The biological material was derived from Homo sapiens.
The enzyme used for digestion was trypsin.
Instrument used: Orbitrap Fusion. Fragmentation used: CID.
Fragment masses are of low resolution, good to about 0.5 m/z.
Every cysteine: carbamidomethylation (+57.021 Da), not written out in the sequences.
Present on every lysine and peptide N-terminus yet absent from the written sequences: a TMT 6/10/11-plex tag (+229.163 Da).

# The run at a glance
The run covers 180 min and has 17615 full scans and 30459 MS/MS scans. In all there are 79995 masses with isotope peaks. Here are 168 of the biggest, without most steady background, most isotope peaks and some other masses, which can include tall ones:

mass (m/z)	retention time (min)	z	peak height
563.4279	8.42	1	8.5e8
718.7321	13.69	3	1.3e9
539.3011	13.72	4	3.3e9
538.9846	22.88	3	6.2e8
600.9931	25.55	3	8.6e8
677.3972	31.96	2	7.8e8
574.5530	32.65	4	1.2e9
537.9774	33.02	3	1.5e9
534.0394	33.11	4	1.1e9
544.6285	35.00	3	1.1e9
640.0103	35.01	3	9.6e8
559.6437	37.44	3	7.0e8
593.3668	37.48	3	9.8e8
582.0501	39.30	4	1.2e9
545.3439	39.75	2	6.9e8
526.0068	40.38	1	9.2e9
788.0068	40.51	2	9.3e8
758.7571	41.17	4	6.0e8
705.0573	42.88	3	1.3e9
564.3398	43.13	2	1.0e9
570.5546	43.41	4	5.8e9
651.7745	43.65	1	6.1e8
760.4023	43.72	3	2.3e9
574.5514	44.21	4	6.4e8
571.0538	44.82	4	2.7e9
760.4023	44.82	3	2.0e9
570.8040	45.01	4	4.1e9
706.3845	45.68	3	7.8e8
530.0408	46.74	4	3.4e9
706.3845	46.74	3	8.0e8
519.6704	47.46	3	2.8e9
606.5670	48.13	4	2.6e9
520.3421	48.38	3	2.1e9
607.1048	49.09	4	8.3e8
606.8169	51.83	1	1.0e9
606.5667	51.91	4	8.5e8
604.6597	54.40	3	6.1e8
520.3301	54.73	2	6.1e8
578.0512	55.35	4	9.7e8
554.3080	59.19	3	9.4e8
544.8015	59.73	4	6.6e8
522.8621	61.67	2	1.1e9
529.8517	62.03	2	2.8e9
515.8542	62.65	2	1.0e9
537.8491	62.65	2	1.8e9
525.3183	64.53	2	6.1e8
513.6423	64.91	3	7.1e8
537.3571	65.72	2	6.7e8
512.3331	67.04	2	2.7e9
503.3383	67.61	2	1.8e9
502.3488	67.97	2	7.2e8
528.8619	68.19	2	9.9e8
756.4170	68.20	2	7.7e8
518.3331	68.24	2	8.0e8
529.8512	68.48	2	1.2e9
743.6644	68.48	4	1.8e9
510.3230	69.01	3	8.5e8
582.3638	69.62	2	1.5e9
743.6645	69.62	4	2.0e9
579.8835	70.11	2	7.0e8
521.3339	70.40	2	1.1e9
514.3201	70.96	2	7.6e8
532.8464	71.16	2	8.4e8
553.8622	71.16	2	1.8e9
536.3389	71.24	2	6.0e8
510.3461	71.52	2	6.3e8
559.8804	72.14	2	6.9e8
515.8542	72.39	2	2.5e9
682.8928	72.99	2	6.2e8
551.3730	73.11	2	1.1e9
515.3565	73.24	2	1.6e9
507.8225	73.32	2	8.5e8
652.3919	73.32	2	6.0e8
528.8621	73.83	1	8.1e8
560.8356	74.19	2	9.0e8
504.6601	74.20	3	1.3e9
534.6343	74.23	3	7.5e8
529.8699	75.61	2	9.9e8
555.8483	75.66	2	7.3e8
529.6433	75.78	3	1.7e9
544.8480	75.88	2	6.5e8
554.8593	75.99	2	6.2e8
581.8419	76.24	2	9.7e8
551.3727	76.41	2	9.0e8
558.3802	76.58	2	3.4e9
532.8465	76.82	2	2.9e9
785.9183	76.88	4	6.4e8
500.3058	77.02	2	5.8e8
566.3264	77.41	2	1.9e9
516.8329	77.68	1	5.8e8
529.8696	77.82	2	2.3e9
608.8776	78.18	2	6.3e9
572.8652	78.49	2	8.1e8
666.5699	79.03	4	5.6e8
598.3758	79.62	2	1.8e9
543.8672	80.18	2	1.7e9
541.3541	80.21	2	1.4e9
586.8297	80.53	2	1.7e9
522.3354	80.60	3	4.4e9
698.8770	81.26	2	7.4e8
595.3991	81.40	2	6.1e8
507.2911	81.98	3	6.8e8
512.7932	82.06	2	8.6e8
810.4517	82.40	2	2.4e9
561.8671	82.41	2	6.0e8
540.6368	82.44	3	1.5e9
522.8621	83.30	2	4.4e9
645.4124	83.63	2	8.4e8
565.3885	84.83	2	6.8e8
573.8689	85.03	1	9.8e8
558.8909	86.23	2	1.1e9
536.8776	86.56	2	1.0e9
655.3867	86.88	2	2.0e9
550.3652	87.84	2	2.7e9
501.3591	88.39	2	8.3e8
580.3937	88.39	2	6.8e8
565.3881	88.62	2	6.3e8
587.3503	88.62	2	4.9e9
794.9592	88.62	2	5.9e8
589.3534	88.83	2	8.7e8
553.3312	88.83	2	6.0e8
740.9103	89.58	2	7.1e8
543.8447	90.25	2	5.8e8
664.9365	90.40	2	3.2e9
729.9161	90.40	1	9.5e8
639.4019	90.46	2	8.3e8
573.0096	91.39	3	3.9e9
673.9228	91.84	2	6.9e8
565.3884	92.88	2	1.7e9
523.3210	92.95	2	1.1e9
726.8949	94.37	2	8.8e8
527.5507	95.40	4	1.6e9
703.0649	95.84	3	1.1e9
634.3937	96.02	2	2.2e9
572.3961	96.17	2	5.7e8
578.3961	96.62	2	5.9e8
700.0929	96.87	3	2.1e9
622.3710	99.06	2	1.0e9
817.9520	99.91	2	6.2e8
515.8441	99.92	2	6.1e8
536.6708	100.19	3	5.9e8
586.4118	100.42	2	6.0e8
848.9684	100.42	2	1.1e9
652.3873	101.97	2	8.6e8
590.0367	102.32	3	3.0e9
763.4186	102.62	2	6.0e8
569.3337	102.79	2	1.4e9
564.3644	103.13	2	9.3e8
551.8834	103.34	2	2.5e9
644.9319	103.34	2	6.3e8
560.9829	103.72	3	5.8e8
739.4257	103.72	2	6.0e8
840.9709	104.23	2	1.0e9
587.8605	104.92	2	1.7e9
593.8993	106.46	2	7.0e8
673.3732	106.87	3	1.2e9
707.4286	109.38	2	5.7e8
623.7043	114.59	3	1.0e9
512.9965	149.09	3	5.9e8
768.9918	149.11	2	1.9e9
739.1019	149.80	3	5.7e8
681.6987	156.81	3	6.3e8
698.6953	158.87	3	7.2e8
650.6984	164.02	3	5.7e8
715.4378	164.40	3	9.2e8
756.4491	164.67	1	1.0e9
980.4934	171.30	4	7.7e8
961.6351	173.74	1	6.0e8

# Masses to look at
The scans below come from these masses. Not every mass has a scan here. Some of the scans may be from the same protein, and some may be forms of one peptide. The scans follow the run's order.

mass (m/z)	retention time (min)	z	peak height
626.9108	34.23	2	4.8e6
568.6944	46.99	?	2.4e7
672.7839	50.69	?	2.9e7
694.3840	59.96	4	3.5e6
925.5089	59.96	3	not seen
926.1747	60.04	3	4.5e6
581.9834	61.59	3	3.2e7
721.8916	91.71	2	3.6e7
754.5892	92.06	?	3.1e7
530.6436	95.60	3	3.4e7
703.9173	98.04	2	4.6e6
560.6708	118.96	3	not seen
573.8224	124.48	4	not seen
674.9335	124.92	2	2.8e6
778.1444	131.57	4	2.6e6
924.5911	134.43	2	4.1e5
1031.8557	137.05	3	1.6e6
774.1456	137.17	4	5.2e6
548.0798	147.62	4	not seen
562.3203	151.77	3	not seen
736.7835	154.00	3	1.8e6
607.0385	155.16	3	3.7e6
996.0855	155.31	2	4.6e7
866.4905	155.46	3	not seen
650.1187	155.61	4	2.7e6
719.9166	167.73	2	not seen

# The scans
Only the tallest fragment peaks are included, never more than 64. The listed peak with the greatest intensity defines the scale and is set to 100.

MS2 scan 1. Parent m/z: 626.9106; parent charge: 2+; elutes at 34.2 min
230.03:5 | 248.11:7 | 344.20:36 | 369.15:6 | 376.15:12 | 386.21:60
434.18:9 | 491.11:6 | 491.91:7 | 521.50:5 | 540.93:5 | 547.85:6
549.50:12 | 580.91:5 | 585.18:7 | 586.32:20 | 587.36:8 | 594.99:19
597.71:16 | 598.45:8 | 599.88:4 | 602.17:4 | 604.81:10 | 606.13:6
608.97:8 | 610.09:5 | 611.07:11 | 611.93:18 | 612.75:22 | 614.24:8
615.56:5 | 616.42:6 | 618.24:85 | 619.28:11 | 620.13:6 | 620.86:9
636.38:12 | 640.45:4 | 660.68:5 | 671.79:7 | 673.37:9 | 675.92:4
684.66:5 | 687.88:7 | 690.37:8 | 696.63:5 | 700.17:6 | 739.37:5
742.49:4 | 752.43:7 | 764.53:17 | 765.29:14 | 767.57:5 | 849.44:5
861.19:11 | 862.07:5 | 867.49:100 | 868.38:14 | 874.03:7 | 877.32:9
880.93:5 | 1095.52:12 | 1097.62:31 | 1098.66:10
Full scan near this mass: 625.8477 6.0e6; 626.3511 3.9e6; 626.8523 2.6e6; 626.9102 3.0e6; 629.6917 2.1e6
What each peak is: 376.15 y1 | 586.32 y3 | 673.37 y4 | 867.49 y6 | 434.18 y6^2 | 386.21 b1 | 764.53 b5 | 752.43 y5-H2O | 618.24 precursor-H2O^2 | 587.36 y3 isotope | 868.38 y6 isotope
Best match: RPPSPIK (confidence 0.90)
From: Ubiquitin-like modifier-activating enzyme 6 (UBA6, A0AVT1)

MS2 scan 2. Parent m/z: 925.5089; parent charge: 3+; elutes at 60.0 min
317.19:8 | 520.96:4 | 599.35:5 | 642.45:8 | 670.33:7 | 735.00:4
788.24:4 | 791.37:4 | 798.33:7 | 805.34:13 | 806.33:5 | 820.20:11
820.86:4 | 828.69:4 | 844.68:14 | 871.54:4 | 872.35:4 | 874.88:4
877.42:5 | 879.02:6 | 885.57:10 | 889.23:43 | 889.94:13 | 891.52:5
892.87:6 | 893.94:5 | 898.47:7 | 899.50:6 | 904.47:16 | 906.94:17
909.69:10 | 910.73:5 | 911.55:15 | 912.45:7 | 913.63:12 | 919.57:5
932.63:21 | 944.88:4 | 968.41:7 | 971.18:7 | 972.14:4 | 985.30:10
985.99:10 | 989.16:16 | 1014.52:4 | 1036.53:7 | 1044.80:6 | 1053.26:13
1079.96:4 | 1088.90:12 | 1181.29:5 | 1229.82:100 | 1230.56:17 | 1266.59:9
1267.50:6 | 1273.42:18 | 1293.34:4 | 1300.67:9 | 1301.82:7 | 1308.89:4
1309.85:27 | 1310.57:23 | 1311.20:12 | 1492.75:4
What each peak is: 805.34 y8 | 735.00 y14^2 | 791.37 y15^2 | 904.47 y17^2 | 932.63 y18^2 | 989.16 y19^2 | 1053.26 y20^2 | 1088.90 y21^2 | 1181.29 y23^2 | 1229.82 y24^2 | 820.20 y24^3 | 317.19 b1 | 599.35 b4 | 670.33 b5 | 798.33 b6 | 911.55 b7 | 968.41 b8 | 985.99 b17^2 | 1300.67 b24^2 | 1266.59 y12-NH3 | 898.47 b16-H2O^2 | 642.45 y12^2 or a5 | 919.57 precursor-H2O^3 | 806.33 y8 isotope | 912.45 b7 isotope | 1267.50 y12-NH3 isotope
Best match: SPGQAQLGPQLGQPQPRPPPQGGPR (confidence 0.99)
From: Synapsin-3 (SYN3, O14994)

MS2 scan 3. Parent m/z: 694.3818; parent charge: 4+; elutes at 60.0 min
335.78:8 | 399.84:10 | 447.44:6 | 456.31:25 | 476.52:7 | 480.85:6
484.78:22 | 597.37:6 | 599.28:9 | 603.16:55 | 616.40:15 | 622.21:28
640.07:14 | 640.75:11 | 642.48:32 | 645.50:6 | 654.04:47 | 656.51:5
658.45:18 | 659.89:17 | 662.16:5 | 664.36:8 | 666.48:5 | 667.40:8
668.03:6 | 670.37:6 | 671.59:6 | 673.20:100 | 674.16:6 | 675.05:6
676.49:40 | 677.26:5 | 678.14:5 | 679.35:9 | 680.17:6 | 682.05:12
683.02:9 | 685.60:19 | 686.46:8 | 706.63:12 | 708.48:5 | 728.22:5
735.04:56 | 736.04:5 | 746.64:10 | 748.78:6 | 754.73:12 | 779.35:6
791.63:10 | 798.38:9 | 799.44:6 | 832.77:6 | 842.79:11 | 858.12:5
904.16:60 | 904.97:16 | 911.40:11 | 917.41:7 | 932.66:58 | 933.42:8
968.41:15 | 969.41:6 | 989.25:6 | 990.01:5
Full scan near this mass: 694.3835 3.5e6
Same neutral mass as scan 2, at another charge and at about the same time. Recurring here: scan 2's b6, b7, b8, y14^2, y15^2, y17^2, y18^2 and y19^2.
What each peak is: 708.48 y7 | 642.48 y12^2 | 706.63 y13^2 | 735.04 y14^2 | 791.63 y15^2 | 904.16 y17^2 | 603.16 y17^3 | 932.66 y18^2 | 622.21 y18^3 | 989.25 y19^2 | 659.89 y19^3 | 599.28 b4 | 670.37 b5 | 798.38 b6 | 911.40 b7 | 968.41 b8 | 654.04 b11^2 | 746.64 b13^2 | 969.41 b8 isotope
Best match: SPGQAQLGPQLGQPQPRPPPQGGPR (confidence 0.90)
From: Synapsin-3 (SYN3, O14994)

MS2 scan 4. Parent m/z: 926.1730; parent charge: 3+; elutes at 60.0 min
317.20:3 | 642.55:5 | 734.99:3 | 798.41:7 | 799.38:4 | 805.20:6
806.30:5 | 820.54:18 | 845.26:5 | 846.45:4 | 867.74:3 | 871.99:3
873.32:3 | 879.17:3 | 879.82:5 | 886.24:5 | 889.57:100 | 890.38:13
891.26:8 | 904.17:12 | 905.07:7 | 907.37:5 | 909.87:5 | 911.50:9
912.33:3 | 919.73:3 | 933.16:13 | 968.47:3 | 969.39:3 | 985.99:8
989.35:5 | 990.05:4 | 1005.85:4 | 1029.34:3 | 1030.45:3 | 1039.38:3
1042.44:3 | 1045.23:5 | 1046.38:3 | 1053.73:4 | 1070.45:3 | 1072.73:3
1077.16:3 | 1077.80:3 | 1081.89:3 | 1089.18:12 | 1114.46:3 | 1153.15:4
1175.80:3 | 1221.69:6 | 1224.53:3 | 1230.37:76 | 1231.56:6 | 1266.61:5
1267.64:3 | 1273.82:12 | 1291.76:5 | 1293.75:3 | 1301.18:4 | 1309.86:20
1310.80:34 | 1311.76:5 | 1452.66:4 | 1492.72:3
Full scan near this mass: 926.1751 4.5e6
What each peak is: 904.17 y17^2 | 933.16 y18^2 | 1053.73 y20^2 | 1089.18 y21^2 | 1153.15 y22^2 | 1230.37 y24^2 | 820.54 y24^3 | 317.20 b1 | 798.41 b6 | 911.50 b7 | 968.47 b8 | 1492.72 b13 | 985.99 b17^2 | 1301.18 b24^2 | 799.38 b6 isotope | 912.33 b7 isotope
Best match: SPGQAQLGPQLGQ(deam)PQPRPPPQGGPR picked at isotope +1 (confidence 0.30); alternatively SPGQAQLGPQLGQPQPRPPPQ(deam)GGPR picked at isotope +1 (confidence 0.25); alternatively SPGQAQLGPQ(deam)LGQPQPRPPPQGGPR picked at isotope +1 (confidence 0.15); alternatively SPGQAQLGPQLGQPQ(deam)PRPPPQGGPR picked at isotope +1 (confidence 0.10); alternatively anything else (confidence 0.20)
From: Synapsin-3 (SYN3, O14994), if the peptide is right

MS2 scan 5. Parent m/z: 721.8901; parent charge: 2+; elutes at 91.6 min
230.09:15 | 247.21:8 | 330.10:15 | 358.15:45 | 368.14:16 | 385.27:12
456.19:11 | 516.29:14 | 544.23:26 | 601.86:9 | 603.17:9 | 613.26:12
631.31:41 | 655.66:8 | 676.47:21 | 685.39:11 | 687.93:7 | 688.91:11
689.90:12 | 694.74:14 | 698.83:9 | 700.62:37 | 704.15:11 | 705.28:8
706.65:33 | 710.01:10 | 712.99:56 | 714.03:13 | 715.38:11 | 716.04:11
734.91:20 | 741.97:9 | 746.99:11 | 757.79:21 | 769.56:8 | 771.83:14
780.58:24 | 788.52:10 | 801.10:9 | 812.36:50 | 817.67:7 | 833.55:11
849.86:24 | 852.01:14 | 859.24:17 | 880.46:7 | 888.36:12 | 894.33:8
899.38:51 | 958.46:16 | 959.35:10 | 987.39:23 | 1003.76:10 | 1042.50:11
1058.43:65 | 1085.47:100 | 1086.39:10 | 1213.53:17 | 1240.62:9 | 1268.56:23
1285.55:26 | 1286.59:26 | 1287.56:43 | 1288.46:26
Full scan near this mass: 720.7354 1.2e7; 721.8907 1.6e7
What each peak is: 385.27 y3 | 456.19 y4 | 715.38 y6 | 812.36 y7 | 899.38 y8 | 1085.47 y9 | 358.15 b1 | 544.23 b2 | 631.31 b3 | 888.36 b5 | 987.39 b6 | 1058.43 b7 | 1268.56 b9 | 368.14 y3-NH3 | 613.26 b3-H2O | 330.10 a1 | 516.29 a2 | 1240.62 a9 | 712.99 precursor-H2O^2 | 1086.39 y9 isotope
Best match: QWSPCVAPLR (confidence 0.99)
From: Kelch repeat and BTB domain-containing protein 11 (KBTBD11, O94819)

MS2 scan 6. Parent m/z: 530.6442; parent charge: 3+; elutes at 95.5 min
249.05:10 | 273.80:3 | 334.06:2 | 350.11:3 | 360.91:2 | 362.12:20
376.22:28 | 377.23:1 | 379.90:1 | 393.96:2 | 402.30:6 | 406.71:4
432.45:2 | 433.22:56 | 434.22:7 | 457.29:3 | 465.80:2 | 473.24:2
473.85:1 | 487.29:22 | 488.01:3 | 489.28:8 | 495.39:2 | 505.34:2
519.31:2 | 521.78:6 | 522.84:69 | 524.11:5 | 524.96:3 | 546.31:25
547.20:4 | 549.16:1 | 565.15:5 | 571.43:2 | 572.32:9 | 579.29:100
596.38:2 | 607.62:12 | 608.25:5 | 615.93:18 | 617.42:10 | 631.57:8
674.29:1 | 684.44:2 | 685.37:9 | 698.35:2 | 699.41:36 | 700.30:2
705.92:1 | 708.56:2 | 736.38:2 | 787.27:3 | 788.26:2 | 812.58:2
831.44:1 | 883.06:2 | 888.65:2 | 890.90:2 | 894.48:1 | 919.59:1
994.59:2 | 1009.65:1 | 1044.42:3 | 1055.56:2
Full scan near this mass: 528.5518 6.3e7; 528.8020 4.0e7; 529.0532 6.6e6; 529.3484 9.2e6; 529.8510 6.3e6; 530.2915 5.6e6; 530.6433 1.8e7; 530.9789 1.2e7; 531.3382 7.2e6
What each peak is: 376.22 y1 | 433.22 y2 | 546.31 y3 | 273.80 y3^2 | 617.42 y4 | 402.30 y5^2 | 787.27 b5 | 487.29 b6^2 | 1044.42 b7 | 522.84 b7^2 | 579.29 b8^2 | 607.62 b9^2 | 377.23 y1 isotope | 434.22 y2 isotope | 547.20 y3 isotope | 788.26 b5 isotope
Best match: HSGYLWAIGK (confidence 0.99)
From: Calcium-dependent secretion activator 1 (CADPS, Q9ULU8)

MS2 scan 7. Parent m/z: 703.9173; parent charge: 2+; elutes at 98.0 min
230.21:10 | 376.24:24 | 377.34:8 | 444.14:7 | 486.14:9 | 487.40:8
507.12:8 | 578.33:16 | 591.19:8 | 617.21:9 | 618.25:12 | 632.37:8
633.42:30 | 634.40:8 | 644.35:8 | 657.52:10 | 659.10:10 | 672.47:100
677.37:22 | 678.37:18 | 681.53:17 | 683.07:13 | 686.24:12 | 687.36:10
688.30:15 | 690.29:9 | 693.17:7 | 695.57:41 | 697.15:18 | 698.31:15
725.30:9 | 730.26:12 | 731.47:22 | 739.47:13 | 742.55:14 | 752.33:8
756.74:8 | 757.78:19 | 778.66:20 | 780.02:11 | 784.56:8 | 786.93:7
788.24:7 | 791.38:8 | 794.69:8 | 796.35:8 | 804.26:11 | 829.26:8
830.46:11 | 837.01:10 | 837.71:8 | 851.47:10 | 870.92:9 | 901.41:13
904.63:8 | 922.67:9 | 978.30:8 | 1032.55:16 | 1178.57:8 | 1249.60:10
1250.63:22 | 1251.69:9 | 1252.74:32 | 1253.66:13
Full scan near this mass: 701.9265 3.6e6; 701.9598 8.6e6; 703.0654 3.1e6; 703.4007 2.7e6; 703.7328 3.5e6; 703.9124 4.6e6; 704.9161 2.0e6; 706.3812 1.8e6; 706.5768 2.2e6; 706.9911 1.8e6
What each peak is: 376.24 y1 | 507.12 y2 | 578.33 y3 | 677.37 y4 | 486.14 b3 | 617.21 b4 | 730.26 b5 | 829.26 b6 | 1032.55 y7-NH3 | 377.34 y1 isotope
Best match: GAQMIVAMK (confidence 0.90)
From: Protein-serine O-palmitoleoyltransferase porcupine (PORCN, Q9H237)

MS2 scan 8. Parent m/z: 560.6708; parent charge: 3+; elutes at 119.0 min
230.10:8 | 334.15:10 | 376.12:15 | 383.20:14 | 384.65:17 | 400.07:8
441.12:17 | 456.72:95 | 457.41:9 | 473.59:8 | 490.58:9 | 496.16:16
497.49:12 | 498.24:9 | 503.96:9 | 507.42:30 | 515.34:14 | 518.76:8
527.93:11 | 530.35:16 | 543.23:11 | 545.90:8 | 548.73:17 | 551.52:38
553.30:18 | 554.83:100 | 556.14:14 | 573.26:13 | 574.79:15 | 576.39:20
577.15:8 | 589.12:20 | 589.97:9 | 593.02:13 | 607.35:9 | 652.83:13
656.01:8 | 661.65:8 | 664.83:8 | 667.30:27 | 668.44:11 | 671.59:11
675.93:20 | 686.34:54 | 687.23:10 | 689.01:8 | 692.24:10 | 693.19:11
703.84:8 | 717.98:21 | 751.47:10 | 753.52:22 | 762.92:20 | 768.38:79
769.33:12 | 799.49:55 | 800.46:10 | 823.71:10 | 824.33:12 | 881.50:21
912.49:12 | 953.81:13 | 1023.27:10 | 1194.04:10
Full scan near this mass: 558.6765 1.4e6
What each peak is: 383.20 y3 | 496.16 y4 | 553.30 y5 | 667.30 y6 | 334.15 y6^2 | 768.38 y7 | 384.65 y7^2 | 881.50 y8 | 661.65 y12^2 | 573.26 b3 | 686.34 b4 | 799.49 b5 | 912.49 b6 | 456.72 b6^2 | 507.42 b7^2 | 593.02 b9^2 | 717.98 b11^2 | 753.52 b12^2 | 687.23 b4 isotope | 769.33 y7 isotope | 800.46 b5 isotope
Best match: ETLILITNGLHAR (confidence 0.99)
From: Hyaluronan and proteoglycan link protein 2 (HAPLN2, Q9GZV7)

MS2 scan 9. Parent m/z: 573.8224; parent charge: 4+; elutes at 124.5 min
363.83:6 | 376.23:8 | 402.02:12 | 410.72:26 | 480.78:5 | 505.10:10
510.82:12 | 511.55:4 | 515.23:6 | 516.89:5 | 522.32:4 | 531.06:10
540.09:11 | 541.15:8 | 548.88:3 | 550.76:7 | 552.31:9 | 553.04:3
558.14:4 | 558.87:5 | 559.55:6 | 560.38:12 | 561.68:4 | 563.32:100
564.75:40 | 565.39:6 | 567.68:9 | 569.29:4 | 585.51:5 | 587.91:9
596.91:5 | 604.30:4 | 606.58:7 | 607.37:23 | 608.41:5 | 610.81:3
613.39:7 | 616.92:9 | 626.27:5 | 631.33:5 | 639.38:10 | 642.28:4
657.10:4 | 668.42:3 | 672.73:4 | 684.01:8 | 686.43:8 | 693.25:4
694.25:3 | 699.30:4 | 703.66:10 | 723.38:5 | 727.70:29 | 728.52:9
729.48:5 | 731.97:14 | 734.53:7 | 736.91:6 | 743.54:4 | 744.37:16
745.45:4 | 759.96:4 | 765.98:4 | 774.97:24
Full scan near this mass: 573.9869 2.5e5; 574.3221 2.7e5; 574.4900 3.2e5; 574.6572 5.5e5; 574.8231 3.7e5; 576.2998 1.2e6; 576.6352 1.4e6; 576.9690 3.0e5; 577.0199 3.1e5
What each peak is: 376.23 y1 | 723.38 y4 | 410.72 y5^2 | 774.97 y12^2 | 631.33 b5 | 744.37 b6 | 607.37 b10^2 | 686.43 b12^2 | 745.45 b6 isotope
Best match: GATATLPCVLGTTPPSYK (confidence 0.99)
From: Hyaluronan and proteoglycan link protein 2 (HAPLN2, Q9GZV7)

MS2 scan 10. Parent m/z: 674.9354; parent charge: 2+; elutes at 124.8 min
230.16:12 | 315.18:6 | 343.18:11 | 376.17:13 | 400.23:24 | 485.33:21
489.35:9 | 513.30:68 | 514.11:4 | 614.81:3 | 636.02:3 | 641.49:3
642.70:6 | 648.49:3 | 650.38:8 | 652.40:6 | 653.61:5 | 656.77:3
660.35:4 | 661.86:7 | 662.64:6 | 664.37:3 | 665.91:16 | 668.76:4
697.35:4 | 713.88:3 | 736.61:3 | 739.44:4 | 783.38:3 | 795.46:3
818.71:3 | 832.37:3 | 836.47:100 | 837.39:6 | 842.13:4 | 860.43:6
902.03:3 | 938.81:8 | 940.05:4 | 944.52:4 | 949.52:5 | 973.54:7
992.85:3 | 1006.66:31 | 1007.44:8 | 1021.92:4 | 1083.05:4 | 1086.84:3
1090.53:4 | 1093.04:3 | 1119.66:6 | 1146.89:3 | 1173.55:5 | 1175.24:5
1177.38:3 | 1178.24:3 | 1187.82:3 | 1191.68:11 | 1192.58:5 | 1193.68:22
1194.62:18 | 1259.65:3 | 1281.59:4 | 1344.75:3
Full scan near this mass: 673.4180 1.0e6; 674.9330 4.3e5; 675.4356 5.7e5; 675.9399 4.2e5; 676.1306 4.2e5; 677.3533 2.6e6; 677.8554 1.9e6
What each peak is: 376.17 y1 | 489.35 y2 | 652.40 y3 | 739.44 y4 | 836.47 y5 | 949.52 y6 | 1006.66 y7 | 343.18 b1 | 400.23 b2 | 513.30 b3 | 697.35 b5 | 860.43 b6 | 973.54 b7 | 315.18 a1 | 485.33 a3 | 665.91 precursor-H2O^2 | 514.11 b3 isotope | 837.39 y5 isotope
Best match: LGLPSYLK (confidence 0.99)
From: Protein-serine O-palmitoleoyltransferase porcupine (PORCN, Q9H237)

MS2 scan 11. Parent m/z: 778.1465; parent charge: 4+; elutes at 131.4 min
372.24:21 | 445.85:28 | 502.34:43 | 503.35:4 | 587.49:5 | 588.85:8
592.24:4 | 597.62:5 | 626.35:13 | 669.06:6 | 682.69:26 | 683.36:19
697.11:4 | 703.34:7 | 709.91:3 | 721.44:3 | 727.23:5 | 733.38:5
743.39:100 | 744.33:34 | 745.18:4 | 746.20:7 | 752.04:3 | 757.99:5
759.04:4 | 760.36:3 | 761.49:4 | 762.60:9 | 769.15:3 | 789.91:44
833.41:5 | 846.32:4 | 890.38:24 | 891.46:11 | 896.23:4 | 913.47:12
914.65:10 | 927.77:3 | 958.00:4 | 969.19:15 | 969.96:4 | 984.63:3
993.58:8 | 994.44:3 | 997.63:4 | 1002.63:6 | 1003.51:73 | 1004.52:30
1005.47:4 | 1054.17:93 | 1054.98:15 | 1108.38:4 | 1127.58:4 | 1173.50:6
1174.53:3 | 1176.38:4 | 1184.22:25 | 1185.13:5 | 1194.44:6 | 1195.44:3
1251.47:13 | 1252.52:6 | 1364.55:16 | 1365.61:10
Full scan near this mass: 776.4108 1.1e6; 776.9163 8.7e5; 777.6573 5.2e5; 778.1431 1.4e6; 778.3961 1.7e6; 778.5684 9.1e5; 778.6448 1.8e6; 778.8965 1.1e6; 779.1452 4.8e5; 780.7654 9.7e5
What each peak is: 743.39 y7 | 372.24 y7^2 | 913.47 y9 | 984.63 y10 | 969.19 y20^2 | 997.63 y21^2 | 1054.17 y22^2 | 592.24 b4 | 833.41 b6 | 890.38 b7 | 445.85 b7^2 | 1003.51 b8 | 502.34 b8^2 | 1173.50 b10 | 1127.58 b22^2 | 1184.22 b23^2 | 744.33 y7 isotope | 891.46 b7 isotope | 1004.52 b8 isotope | 1174.53 b10 isotope
Best match: GFTGLQGLP(ox)GPP(ox)GP(ox)NGEQGSAGIP(ox)GPFGPR (confidence 0.15); alternatively GFTGLQGLP(ox)GP(ox)P(ox)GPNGEQGSAGIP(ox)GPFGPR (confidence 0.15); alternatively anything else (confidence 0.70)
Too few site-determining ions to place the modification firmly.
From: Collagen alpha-2(V) chain (COL5A2, P05997), if the peptide is right

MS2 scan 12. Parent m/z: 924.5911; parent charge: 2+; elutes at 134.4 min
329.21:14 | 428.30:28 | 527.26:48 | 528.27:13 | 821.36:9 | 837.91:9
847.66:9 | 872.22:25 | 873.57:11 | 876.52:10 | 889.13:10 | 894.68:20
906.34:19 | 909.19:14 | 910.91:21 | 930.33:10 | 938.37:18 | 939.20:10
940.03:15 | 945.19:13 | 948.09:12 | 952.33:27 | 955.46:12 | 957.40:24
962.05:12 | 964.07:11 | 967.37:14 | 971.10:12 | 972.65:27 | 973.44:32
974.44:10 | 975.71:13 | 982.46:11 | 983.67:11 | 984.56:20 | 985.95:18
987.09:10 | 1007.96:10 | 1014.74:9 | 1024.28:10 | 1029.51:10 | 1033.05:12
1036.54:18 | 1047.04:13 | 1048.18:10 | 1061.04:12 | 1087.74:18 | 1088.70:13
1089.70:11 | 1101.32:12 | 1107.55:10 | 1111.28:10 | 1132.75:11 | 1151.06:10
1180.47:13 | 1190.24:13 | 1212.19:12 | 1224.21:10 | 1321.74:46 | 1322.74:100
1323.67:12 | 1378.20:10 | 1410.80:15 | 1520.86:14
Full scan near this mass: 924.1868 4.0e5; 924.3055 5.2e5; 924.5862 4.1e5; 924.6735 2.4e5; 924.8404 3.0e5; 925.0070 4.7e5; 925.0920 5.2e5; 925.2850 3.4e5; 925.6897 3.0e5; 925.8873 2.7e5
What each peak is: 873.57 y6 | 972.65 y7 | 1087.74 y8 | 1321.74 y10 | 329.21 b1 | 428.30 b2 | 527.26 b3 | 876.52 b6 | 975.71 b7 | 528.27 b3 isotope | 1088.70 y8 isotope
Best match: VVVPHDVGLTILK (confidence 0.99)
From: Heat shock 70 kDa protein 12B (HSPA12B, Q96MM6)

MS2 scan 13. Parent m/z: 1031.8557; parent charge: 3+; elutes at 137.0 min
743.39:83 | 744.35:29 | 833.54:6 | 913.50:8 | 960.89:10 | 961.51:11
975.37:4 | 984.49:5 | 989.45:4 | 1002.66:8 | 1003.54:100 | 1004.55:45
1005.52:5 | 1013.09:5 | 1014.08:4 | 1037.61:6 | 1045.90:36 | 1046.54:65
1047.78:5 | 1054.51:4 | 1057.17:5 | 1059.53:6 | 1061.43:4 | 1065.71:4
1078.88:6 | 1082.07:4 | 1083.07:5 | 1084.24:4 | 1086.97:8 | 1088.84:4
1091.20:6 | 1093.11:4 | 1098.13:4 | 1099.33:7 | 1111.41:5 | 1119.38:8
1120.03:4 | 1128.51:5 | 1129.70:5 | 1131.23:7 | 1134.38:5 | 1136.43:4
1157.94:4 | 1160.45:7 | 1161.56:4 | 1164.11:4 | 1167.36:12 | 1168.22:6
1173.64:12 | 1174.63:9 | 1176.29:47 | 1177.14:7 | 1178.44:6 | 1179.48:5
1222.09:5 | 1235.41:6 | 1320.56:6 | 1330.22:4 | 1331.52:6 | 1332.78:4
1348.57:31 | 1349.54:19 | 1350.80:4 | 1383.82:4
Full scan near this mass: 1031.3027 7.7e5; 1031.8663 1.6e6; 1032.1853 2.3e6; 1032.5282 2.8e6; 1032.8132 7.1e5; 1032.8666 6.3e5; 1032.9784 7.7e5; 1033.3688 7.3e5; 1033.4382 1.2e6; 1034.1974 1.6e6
What each peak is: 743.39 y7 | 913.50 y9 | 984.49 y10 | 1128.51 y12 | 960.89 y20^2 | 1045.90 y22^2 | 833.54 b6 | 1003.54 b8 | 1173.64 b10 | 1383.82 b12 | 1176.29 b23^2 | 1167.36 b23-H2O^2 | 744.35 y7 isotope | 1004.55 b8 isotope | 1174.63 b10 isotope
Best match: GFTGLQGLP(ox)GPP(ox)GPNGEQGSAGIP(ox)GPFGPR (confidence 0.30); alternatively anything else (confidence 0.70)
From: Collagen alpha-2(V) chain (COL5A2, P05997), if the peptide is right

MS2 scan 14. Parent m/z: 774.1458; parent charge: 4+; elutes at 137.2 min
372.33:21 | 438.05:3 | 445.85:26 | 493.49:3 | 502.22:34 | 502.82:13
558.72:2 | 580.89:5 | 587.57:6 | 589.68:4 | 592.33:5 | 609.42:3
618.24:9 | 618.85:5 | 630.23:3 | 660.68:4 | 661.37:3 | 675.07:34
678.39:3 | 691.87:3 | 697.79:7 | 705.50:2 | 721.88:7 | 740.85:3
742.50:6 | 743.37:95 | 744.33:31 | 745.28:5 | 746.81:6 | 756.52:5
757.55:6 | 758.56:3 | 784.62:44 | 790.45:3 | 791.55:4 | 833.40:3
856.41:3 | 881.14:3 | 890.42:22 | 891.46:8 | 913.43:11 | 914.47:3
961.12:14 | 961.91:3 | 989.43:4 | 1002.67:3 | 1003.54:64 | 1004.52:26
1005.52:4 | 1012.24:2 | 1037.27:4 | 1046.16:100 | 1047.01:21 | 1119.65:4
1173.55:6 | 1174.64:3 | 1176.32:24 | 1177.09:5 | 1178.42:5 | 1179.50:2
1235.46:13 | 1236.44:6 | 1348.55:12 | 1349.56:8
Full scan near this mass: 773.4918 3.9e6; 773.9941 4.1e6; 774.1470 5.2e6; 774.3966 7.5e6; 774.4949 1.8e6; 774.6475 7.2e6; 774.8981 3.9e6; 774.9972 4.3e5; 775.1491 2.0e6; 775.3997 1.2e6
What each peak is: 630.23 y6 | 743.37 y7 | 372.33 y7^2 | 856.41 y8 | 913.43 y9 | 721.88 y15^2 | 961.12 y20^2 | 989.43 y21^2 | 1046.16 y22^2 | 592.33 b4 | 705.50 b5 | 833.40 b6 | 890.42 b7 | 445.85 b7^2 | 1003.54 b8 | 502.22 b8^2 | 1173.55 b10 | 1119.65 b22^2 | 1176.32 b23^2 | 744.33 y7 isotope | 891.46 b7 isotope | 914.47 y9 isotope | 1004.52 b8 isotope | 1174.64 b10 isotope
Best match: GFTGLQGLP(ox)GPP(ox)GPNGEQGSAGIP(ox)GPFGPR (confidence 0.30); alternatively anything else (confidence 0.70)
From: Collagen alpha-2(V) chain (COL5A2, P05997), if the peptide is right

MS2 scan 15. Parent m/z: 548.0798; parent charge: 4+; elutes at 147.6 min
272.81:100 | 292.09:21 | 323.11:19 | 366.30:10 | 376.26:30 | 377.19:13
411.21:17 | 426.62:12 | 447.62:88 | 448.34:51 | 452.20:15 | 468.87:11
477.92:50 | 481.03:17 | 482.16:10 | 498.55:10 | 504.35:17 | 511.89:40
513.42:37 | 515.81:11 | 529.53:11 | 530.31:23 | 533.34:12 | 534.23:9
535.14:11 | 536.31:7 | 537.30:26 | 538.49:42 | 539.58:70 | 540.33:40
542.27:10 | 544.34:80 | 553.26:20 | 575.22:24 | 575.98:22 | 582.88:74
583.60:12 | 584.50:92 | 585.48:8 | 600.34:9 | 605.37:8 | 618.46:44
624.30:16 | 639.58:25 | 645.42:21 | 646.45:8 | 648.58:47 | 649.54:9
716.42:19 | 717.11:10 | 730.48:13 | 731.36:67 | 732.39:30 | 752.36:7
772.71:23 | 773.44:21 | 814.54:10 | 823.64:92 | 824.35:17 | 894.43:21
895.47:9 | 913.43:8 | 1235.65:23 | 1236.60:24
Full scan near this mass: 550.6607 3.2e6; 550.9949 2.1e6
What each peak is: 376.26 y1 | 544.34 y3 | 272.81 y3^2 | 645.42 y4 | 477.92 y7^2 | 513.42 y8^2 | 584.50 y10^2 | 648.58 y11^2 | 731.36 b5 | 894.43 b6 | 511.89 b7^2 | 582.88 b9^2 | 1235.65 b10 | 618.46 b10^2 | 716.42 b12^2 | 773.44 b13^2 | 823.64 b14^2 | 504.35 y8-H2O^2 | 600.34 b4-H2O | 538.49 b8-H2O^2 | 814.54 b14-H2O^2 | 646.45 y4 isotope | 732.39 b5 isotope | 895.47 b6 isotope
Best match: ISSTLYQAAAPVLTPAK (confidence 0.99)
From: Dolichyl-diphosphooligosaccharide--protein glycosyltransferase subunit KCP2 (KRTCAP2, Q8N6L1)

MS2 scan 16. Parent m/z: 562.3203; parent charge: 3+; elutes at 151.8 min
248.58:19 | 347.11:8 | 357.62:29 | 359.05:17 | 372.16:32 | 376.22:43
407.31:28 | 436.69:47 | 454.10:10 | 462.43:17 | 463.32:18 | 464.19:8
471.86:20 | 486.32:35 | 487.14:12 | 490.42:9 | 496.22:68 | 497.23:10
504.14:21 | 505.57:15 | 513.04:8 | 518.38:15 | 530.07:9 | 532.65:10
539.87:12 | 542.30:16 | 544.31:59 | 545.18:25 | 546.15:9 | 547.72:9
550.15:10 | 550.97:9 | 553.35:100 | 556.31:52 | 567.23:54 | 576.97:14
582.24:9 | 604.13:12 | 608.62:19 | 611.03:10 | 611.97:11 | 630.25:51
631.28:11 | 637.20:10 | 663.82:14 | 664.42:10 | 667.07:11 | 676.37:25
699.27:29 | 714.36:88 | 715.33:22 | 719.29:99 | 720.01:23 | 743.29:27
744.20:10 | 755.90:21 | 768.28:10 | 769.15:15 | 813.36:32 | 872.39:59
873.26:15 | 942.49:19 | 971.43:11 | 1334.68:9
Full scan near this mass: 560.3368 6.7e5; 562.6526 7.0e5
What each peak is: 359.05 y3 | 496.22 y4 | 248.58 y4^2 | 567.23 y5 | 714.36 y6 | 357.62 y6^2 | 813.36 y7 | 407.31 y7^2 | 942.49 y8 | 471.86 y8^2 | 376.22 y10^3 | 630.25 b4 | 743.29 b5 | 372.16 b5^2 | 872.39 b6 | 436.69 b6^2 | 971.43 b7 | 486.32 b7^2 | 663.82 b10^2 | 699.27 b11^2 | 755.90 b12^2 | 556.31 precursor-H2O^3 | 497.23 y4 isotope | 631.28 b4 isotope | 715.33 y6 isotope | 744.20 b5 isotope | 873.26 b6 isotope
Best match: TMPALEVFAHALR (confidence 0.99)
From: Heat shock 70 kDa protein 12B (HSPA12B, Q96MM6)

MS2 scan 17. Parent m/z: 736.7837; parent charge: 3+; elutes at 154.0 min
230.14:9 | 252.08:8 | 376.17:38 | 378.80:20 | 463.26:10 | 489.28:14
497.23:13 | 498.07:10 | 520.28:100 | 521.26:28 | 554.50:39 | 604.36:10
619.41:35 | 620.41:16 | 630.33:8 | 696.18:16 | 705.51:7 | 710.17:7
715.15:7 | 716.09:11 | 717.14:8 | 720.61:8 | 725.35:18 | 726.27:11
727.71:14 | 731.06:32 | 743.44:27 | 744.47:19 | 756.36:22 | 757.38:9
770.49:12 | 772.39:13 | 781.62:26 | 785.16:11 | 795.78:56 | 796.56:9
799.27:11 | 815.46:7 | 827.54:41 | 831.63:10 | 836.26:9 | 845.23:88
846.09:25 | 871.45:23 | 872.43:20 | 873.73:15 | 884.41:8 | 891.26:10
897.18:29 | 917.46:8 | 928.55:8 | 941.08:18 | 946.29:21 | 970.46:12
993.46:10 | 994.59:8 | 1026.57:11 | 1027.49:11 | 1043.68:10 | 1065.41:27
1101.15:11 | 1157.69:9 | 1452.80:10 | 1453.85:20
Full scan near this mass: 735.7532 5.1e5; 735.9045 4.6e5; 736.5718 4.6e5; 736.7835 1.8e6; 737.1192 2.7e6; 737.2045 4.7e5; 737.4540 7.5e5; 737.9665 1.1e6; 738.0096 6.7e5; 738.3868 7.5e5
What each peak is: 376.17 y1 | 463.26 y2 | 520.28 y3 | 619.41 y4 | 756.36 y5 | 378.80 y5^2 | 871.45 y6 | 970.46 y7 | 489.28 y12^3 | 884.41 y15^2 | 630.33 b4 | 743.44 b5 | 1452.80 b12 | 795.78 b13^2 | 845.23 b14^2 | 873.73 b15^2 | 917.46 b16^2 | 831.63 y14-H2O^2 | 554.50 b9-H2O^2 | 725.35 b5-H2O or y12-NH3^2 | 731.06 precursor-H2O^3 | 521.26 y3 isotope | 620.41 y4 isotope | 757.38 y5 isotope
Best match: VISTIPATLLVDHVGSK (confidence 0.99)
From: Solute carrier family 2, facilitated glucose transporter member 12 (SLC2A12, Q8TD20)

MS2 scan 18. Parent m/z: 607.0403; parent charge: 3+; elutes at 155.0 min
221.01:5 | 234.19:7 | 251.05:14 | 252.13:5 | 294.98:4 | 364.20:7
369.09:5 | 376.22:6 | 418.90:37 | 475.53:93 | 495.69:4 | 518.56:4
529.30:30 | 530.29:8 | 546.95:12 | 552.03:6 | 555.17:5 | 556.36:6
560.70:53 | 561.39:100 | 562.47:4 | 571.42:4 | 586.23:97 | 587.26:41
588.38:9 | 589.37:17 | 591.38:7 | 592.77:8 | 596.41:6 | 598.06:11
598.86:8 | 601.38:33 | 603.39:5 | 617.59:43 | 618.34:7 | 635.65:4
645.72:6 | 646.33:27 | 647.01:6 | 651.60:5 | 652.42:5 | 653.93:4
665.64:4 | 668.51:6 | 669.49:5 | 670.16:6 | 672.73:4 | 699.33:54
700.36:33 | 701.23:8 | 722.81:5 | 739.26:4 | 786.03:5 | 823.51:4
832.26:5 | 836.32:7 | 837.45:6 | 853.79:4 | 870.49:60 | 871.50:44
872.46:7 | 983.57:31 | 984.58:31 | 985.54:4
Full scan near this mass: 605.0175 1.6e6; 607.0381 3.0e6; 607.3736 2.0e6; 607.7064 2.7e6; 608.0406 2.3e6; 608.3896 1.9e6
What each peak is: 529.30 y5 | 586.23 y6 | 699.33 y7 | 418.90 y8^2 | 475.53 y9^2 | 668.51 b4 | 870.49 b6 | 983.57 b7 | 560.70 b8^2 | 617.59 b9^2 | 646.33 b10^2 | 601.38 precursor-H2O^3 | 530.29 y5 isotope | 587.26 y6 isotope
Best match: IVLLSDIHLGPTVGR (confidence 0.98)
From: Transmembrane protein with metallophosphoesterase domain (TMPPE, Q6ZT21)

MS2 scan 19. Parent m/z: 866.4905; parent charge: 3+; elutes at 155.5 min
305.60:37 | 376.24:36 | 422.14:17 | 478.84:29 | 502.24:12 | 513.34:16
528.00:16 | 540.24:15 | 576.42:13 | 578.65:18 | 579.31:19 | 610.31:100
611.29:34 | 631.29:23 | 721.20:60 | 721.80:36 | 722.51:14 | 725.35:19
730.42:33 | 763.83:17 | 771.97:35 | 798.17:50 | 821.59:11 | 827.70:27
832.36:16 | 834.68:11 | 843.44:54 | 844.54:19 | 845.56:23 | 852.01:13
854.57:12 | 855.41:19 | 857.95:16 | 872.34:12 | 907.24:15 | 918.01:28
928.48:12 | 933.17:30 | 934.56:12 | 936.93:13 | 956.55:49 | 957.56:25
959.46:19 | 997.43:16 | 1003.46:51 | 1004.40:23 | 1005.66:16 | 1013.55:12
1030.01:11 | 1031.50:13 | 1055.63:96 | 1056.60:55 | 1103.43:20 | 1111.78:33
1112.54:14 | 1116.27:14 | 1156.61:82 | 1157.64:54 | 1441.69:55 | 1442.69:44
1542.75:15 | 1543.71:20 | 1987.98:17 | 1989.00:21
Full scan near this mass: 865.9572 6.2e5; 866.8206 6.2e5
What each peak is: 376.24 y1 | 513.34 y2 | 610.31 y3 | 305.60 y3^2 | 725.35 y4 | 872.34 y5 | 1003.46 y6 | 502.24 y6^2 | 1441.69 y10 | 721.20 y10^2 | 1542.75 y11 | 771.97 y11^2 | 821.59 y12^2 | 934.56 y14^2 | 631.29 b5 | 730.42 b6 | 843.44 b7 | 956.55 b8 | 478.84 b8^2 | 1055.63 b9 | 579.31 b10^2 | 798.17 b14^2 | 936.93 b16^2 | 1987.98 b17 | 1111.78 b19^2 | 855.41 y5-NH3 | 1156.61 b10 or y19^2 | 611.29 y3 isotope | 844.54 b7 isotope | 957.56 b8 isotope | 1004.40 y6 isotope | 1056.60 b9 isotope | 1442.69 y10 isotope | 1989.00 b17 isotope
Best match: GTVSGVLLVTPNNIMFDPHK (confidence 0.99)
From: Oxidation resistance protein 1 (OXR1, Q8N573)

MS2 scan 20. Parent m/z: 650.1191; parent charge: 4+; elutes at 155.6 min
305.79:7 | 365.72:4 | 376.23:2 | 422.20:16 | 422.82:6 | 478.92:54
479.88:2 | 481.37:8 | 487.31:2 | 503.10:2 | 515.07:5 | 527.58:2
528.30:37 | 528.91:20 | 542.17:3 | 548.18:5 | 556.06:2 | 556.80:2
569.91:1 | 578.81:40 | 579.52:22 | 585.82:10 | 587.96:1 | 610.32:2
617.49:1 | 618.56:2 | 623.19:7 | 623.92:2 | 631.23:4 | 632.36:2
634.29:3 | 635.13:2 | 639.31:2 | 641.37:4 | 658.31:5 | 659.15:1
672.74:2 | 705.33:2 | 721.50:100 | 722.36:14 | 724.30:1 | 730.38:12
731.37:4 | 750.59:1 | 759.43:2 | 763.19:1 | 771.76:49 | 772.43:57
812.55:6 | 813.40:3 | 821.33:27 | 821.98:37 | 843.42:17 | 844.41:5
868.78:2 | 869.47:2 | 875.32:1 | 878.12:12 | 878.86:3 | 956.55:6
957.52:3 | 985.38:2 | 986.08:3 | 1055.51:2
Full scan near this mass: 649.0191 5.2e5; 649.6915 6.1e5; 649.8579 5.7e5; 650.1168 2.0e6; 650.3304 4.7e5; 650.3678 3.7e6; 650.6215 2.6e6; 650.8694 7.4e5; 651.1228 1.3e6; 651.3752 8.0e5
The same neutral mass as scan 19, in a different charge state and at about the same time. Shared peaks include that scan's b6, b7, b8, b8^2, y3^2, y10^2, y11^2 and y12^2.
What each peak is: 305.79 y3^2 | 721.50 y10^2 | 481.37 y10^3 | 771.76 y11^2 | 821.33 y12^2 | 878.12 y13^2 | 585.82 y13^3 | 631.23 b5 | 730.38 b6 | 843.42 b7 | 422.20 b7^2 | 956.55 b8 | 478.92 b8^2 | 528.30 b9^2 | 578.81 b10^2 | 731.37 b6 isotope | 844.41 b7 isotope | 957.52 b8 isotope
Best match: GTVSGVLLVTPNNIMFDPHK (confidence 0.99)
From: Oxidation resistance protein 1 (OXR1, Q8N573)

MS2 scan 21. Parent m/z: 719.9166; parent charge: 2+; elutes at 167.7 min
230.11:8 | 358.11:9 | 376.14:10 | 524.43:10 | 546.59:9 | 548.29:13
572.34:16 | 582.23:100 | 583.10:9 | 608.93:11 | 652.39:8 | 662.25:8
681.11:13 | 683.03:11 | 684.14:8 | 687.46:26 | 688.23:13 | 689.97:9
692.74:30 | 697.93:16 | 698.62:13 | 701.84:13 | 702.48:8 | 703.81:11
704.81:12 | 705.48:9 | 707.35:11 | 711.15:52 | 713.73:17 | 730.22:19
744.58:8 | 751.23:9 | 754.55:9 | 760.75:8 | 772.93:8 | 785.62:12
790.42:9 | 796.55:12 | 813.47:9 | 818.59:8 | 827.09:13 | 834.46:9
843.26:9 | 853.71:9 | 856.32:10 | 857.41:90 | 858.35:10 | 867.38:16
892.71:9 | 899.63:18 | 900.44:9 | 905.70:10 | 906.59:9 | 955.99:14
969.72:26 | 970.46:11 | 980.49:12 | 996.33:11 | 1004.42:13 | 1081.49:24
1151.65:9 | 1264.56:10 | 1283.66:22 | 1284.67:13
What each peak is: 582.23 y4 | 867.38 y7 | 980.49 y8 | 1081.49 y9 | 358.11 b1 | 572.34 b3 | 857.41 b6 | 1004.42 b7 | 1151.65 b8 | 1264.56 b9 | 711.15 precursor-H2O^2 | 583.10 y4 isotope | 858.35 b6 isotope
Best match: QTIGLDFFLR (confidence 0.99)
From: Ras-related protein Rab-28 (RAB28, P51157)

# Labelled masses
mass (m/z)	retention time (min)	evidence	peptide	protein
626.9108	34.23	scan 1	RPPSPIK	UBA6
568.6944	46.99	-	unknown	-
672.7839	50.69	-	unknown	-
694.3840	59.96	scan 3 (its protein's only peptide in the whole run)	SPGQAQLGPQLGQPQPRPPPQGGPR	SYN3 (rests on one peptide)
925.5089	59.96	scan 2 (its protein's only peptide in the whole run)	SPGQAQLGPQLGQPQPRPPPQGGPR	SYN3 (rests on one peptide)
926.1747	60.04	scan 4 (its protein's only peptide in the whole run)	SPGQAQLGPQLGQ(deam)PQPRPPPQGGPR picked at isotope +1 (only a guess)	SYN3, if the peptide is right (rests on one peptide)
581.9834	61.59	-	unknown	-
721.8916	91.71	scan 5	QWSPCVAPLR	KBTBD11
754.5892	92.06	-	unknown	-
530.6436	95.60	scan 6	HSGYLWAIGK	CADPS
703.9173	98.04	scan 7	GAQMIVAMK	PORCN
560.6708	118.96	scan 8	ETLILITNGLHAR	HAPLN2
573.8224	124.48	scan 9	GATATLPCVLGTTPPSYK	HAPLN2
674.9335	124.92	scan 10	LGLPSYLK	PORCN
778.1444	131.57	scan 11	GFTGLQGLP(ox)GPP(ox)GP(ox)NGEQGSAGIP(ox)GPFGPR (only a guess)	COL5A2, if the peptide is right
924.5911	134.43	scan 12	VVVPHDVGLTILK	HSPA12B
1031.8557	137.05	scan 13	GFTGLQGLP(ox)GPP(ox)GPNGEQGSAGIP(ox)GPFGPR (only a guess)	COL5A2, if the peptide is right
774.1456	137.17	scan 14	GFTGLQGLP(ox)GPP(ox)GPNGEQGSAGIP(ox)GPFGPR (only a guess)	COL5A2, if the peptide is right
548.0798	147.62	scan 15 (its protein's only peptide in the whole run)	ISSTLYQAAAPVLTPAK	KRTCAP2 (rests on one peptide)
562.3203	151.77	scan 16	TMPALEVFAHALR	HSPA12B
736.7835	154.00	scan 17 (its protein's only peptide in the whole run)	VISTIPATLLVDHVGSK	SLC2A12 (rests on one peptide)
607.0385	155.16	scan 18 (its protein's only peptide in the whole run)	IVLLSDIHLGPTVGR	TMPPE (rests on one peptide)
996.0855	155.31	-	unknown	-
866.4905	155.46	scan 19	GTVSGVLLVTPNNIMFDPHK	OXR1
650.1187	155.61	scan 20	GTVSGVLLVTPNNIMFDPHK	OXR1
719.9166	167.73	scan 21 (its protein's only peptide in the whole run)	QTIGLDFFLR	RAB28 (rests on one peptide)

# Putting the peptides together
- Scans 7 and 10: 2 peptides of Protein-serine O-palmitoleoyltransferase porcupine (PORCN, Q9H237). These scans cover residues 45-52 and 125-133 of its 461 residues.
- Scans 8 and 9: 2 peptides of Hyaluronan and proteoglycan link protein 2 (HAPLN2, Q9GZV7). These scans cover residues 50-67 and 80-92 of its 340 residues.
- Scans 12 and 16: 2 peptides of Heat shock 70 kDa protein 12B (HSPA12B, Q96MM6). These scans cover residues 166-178 and 510-522 of its 686 residues.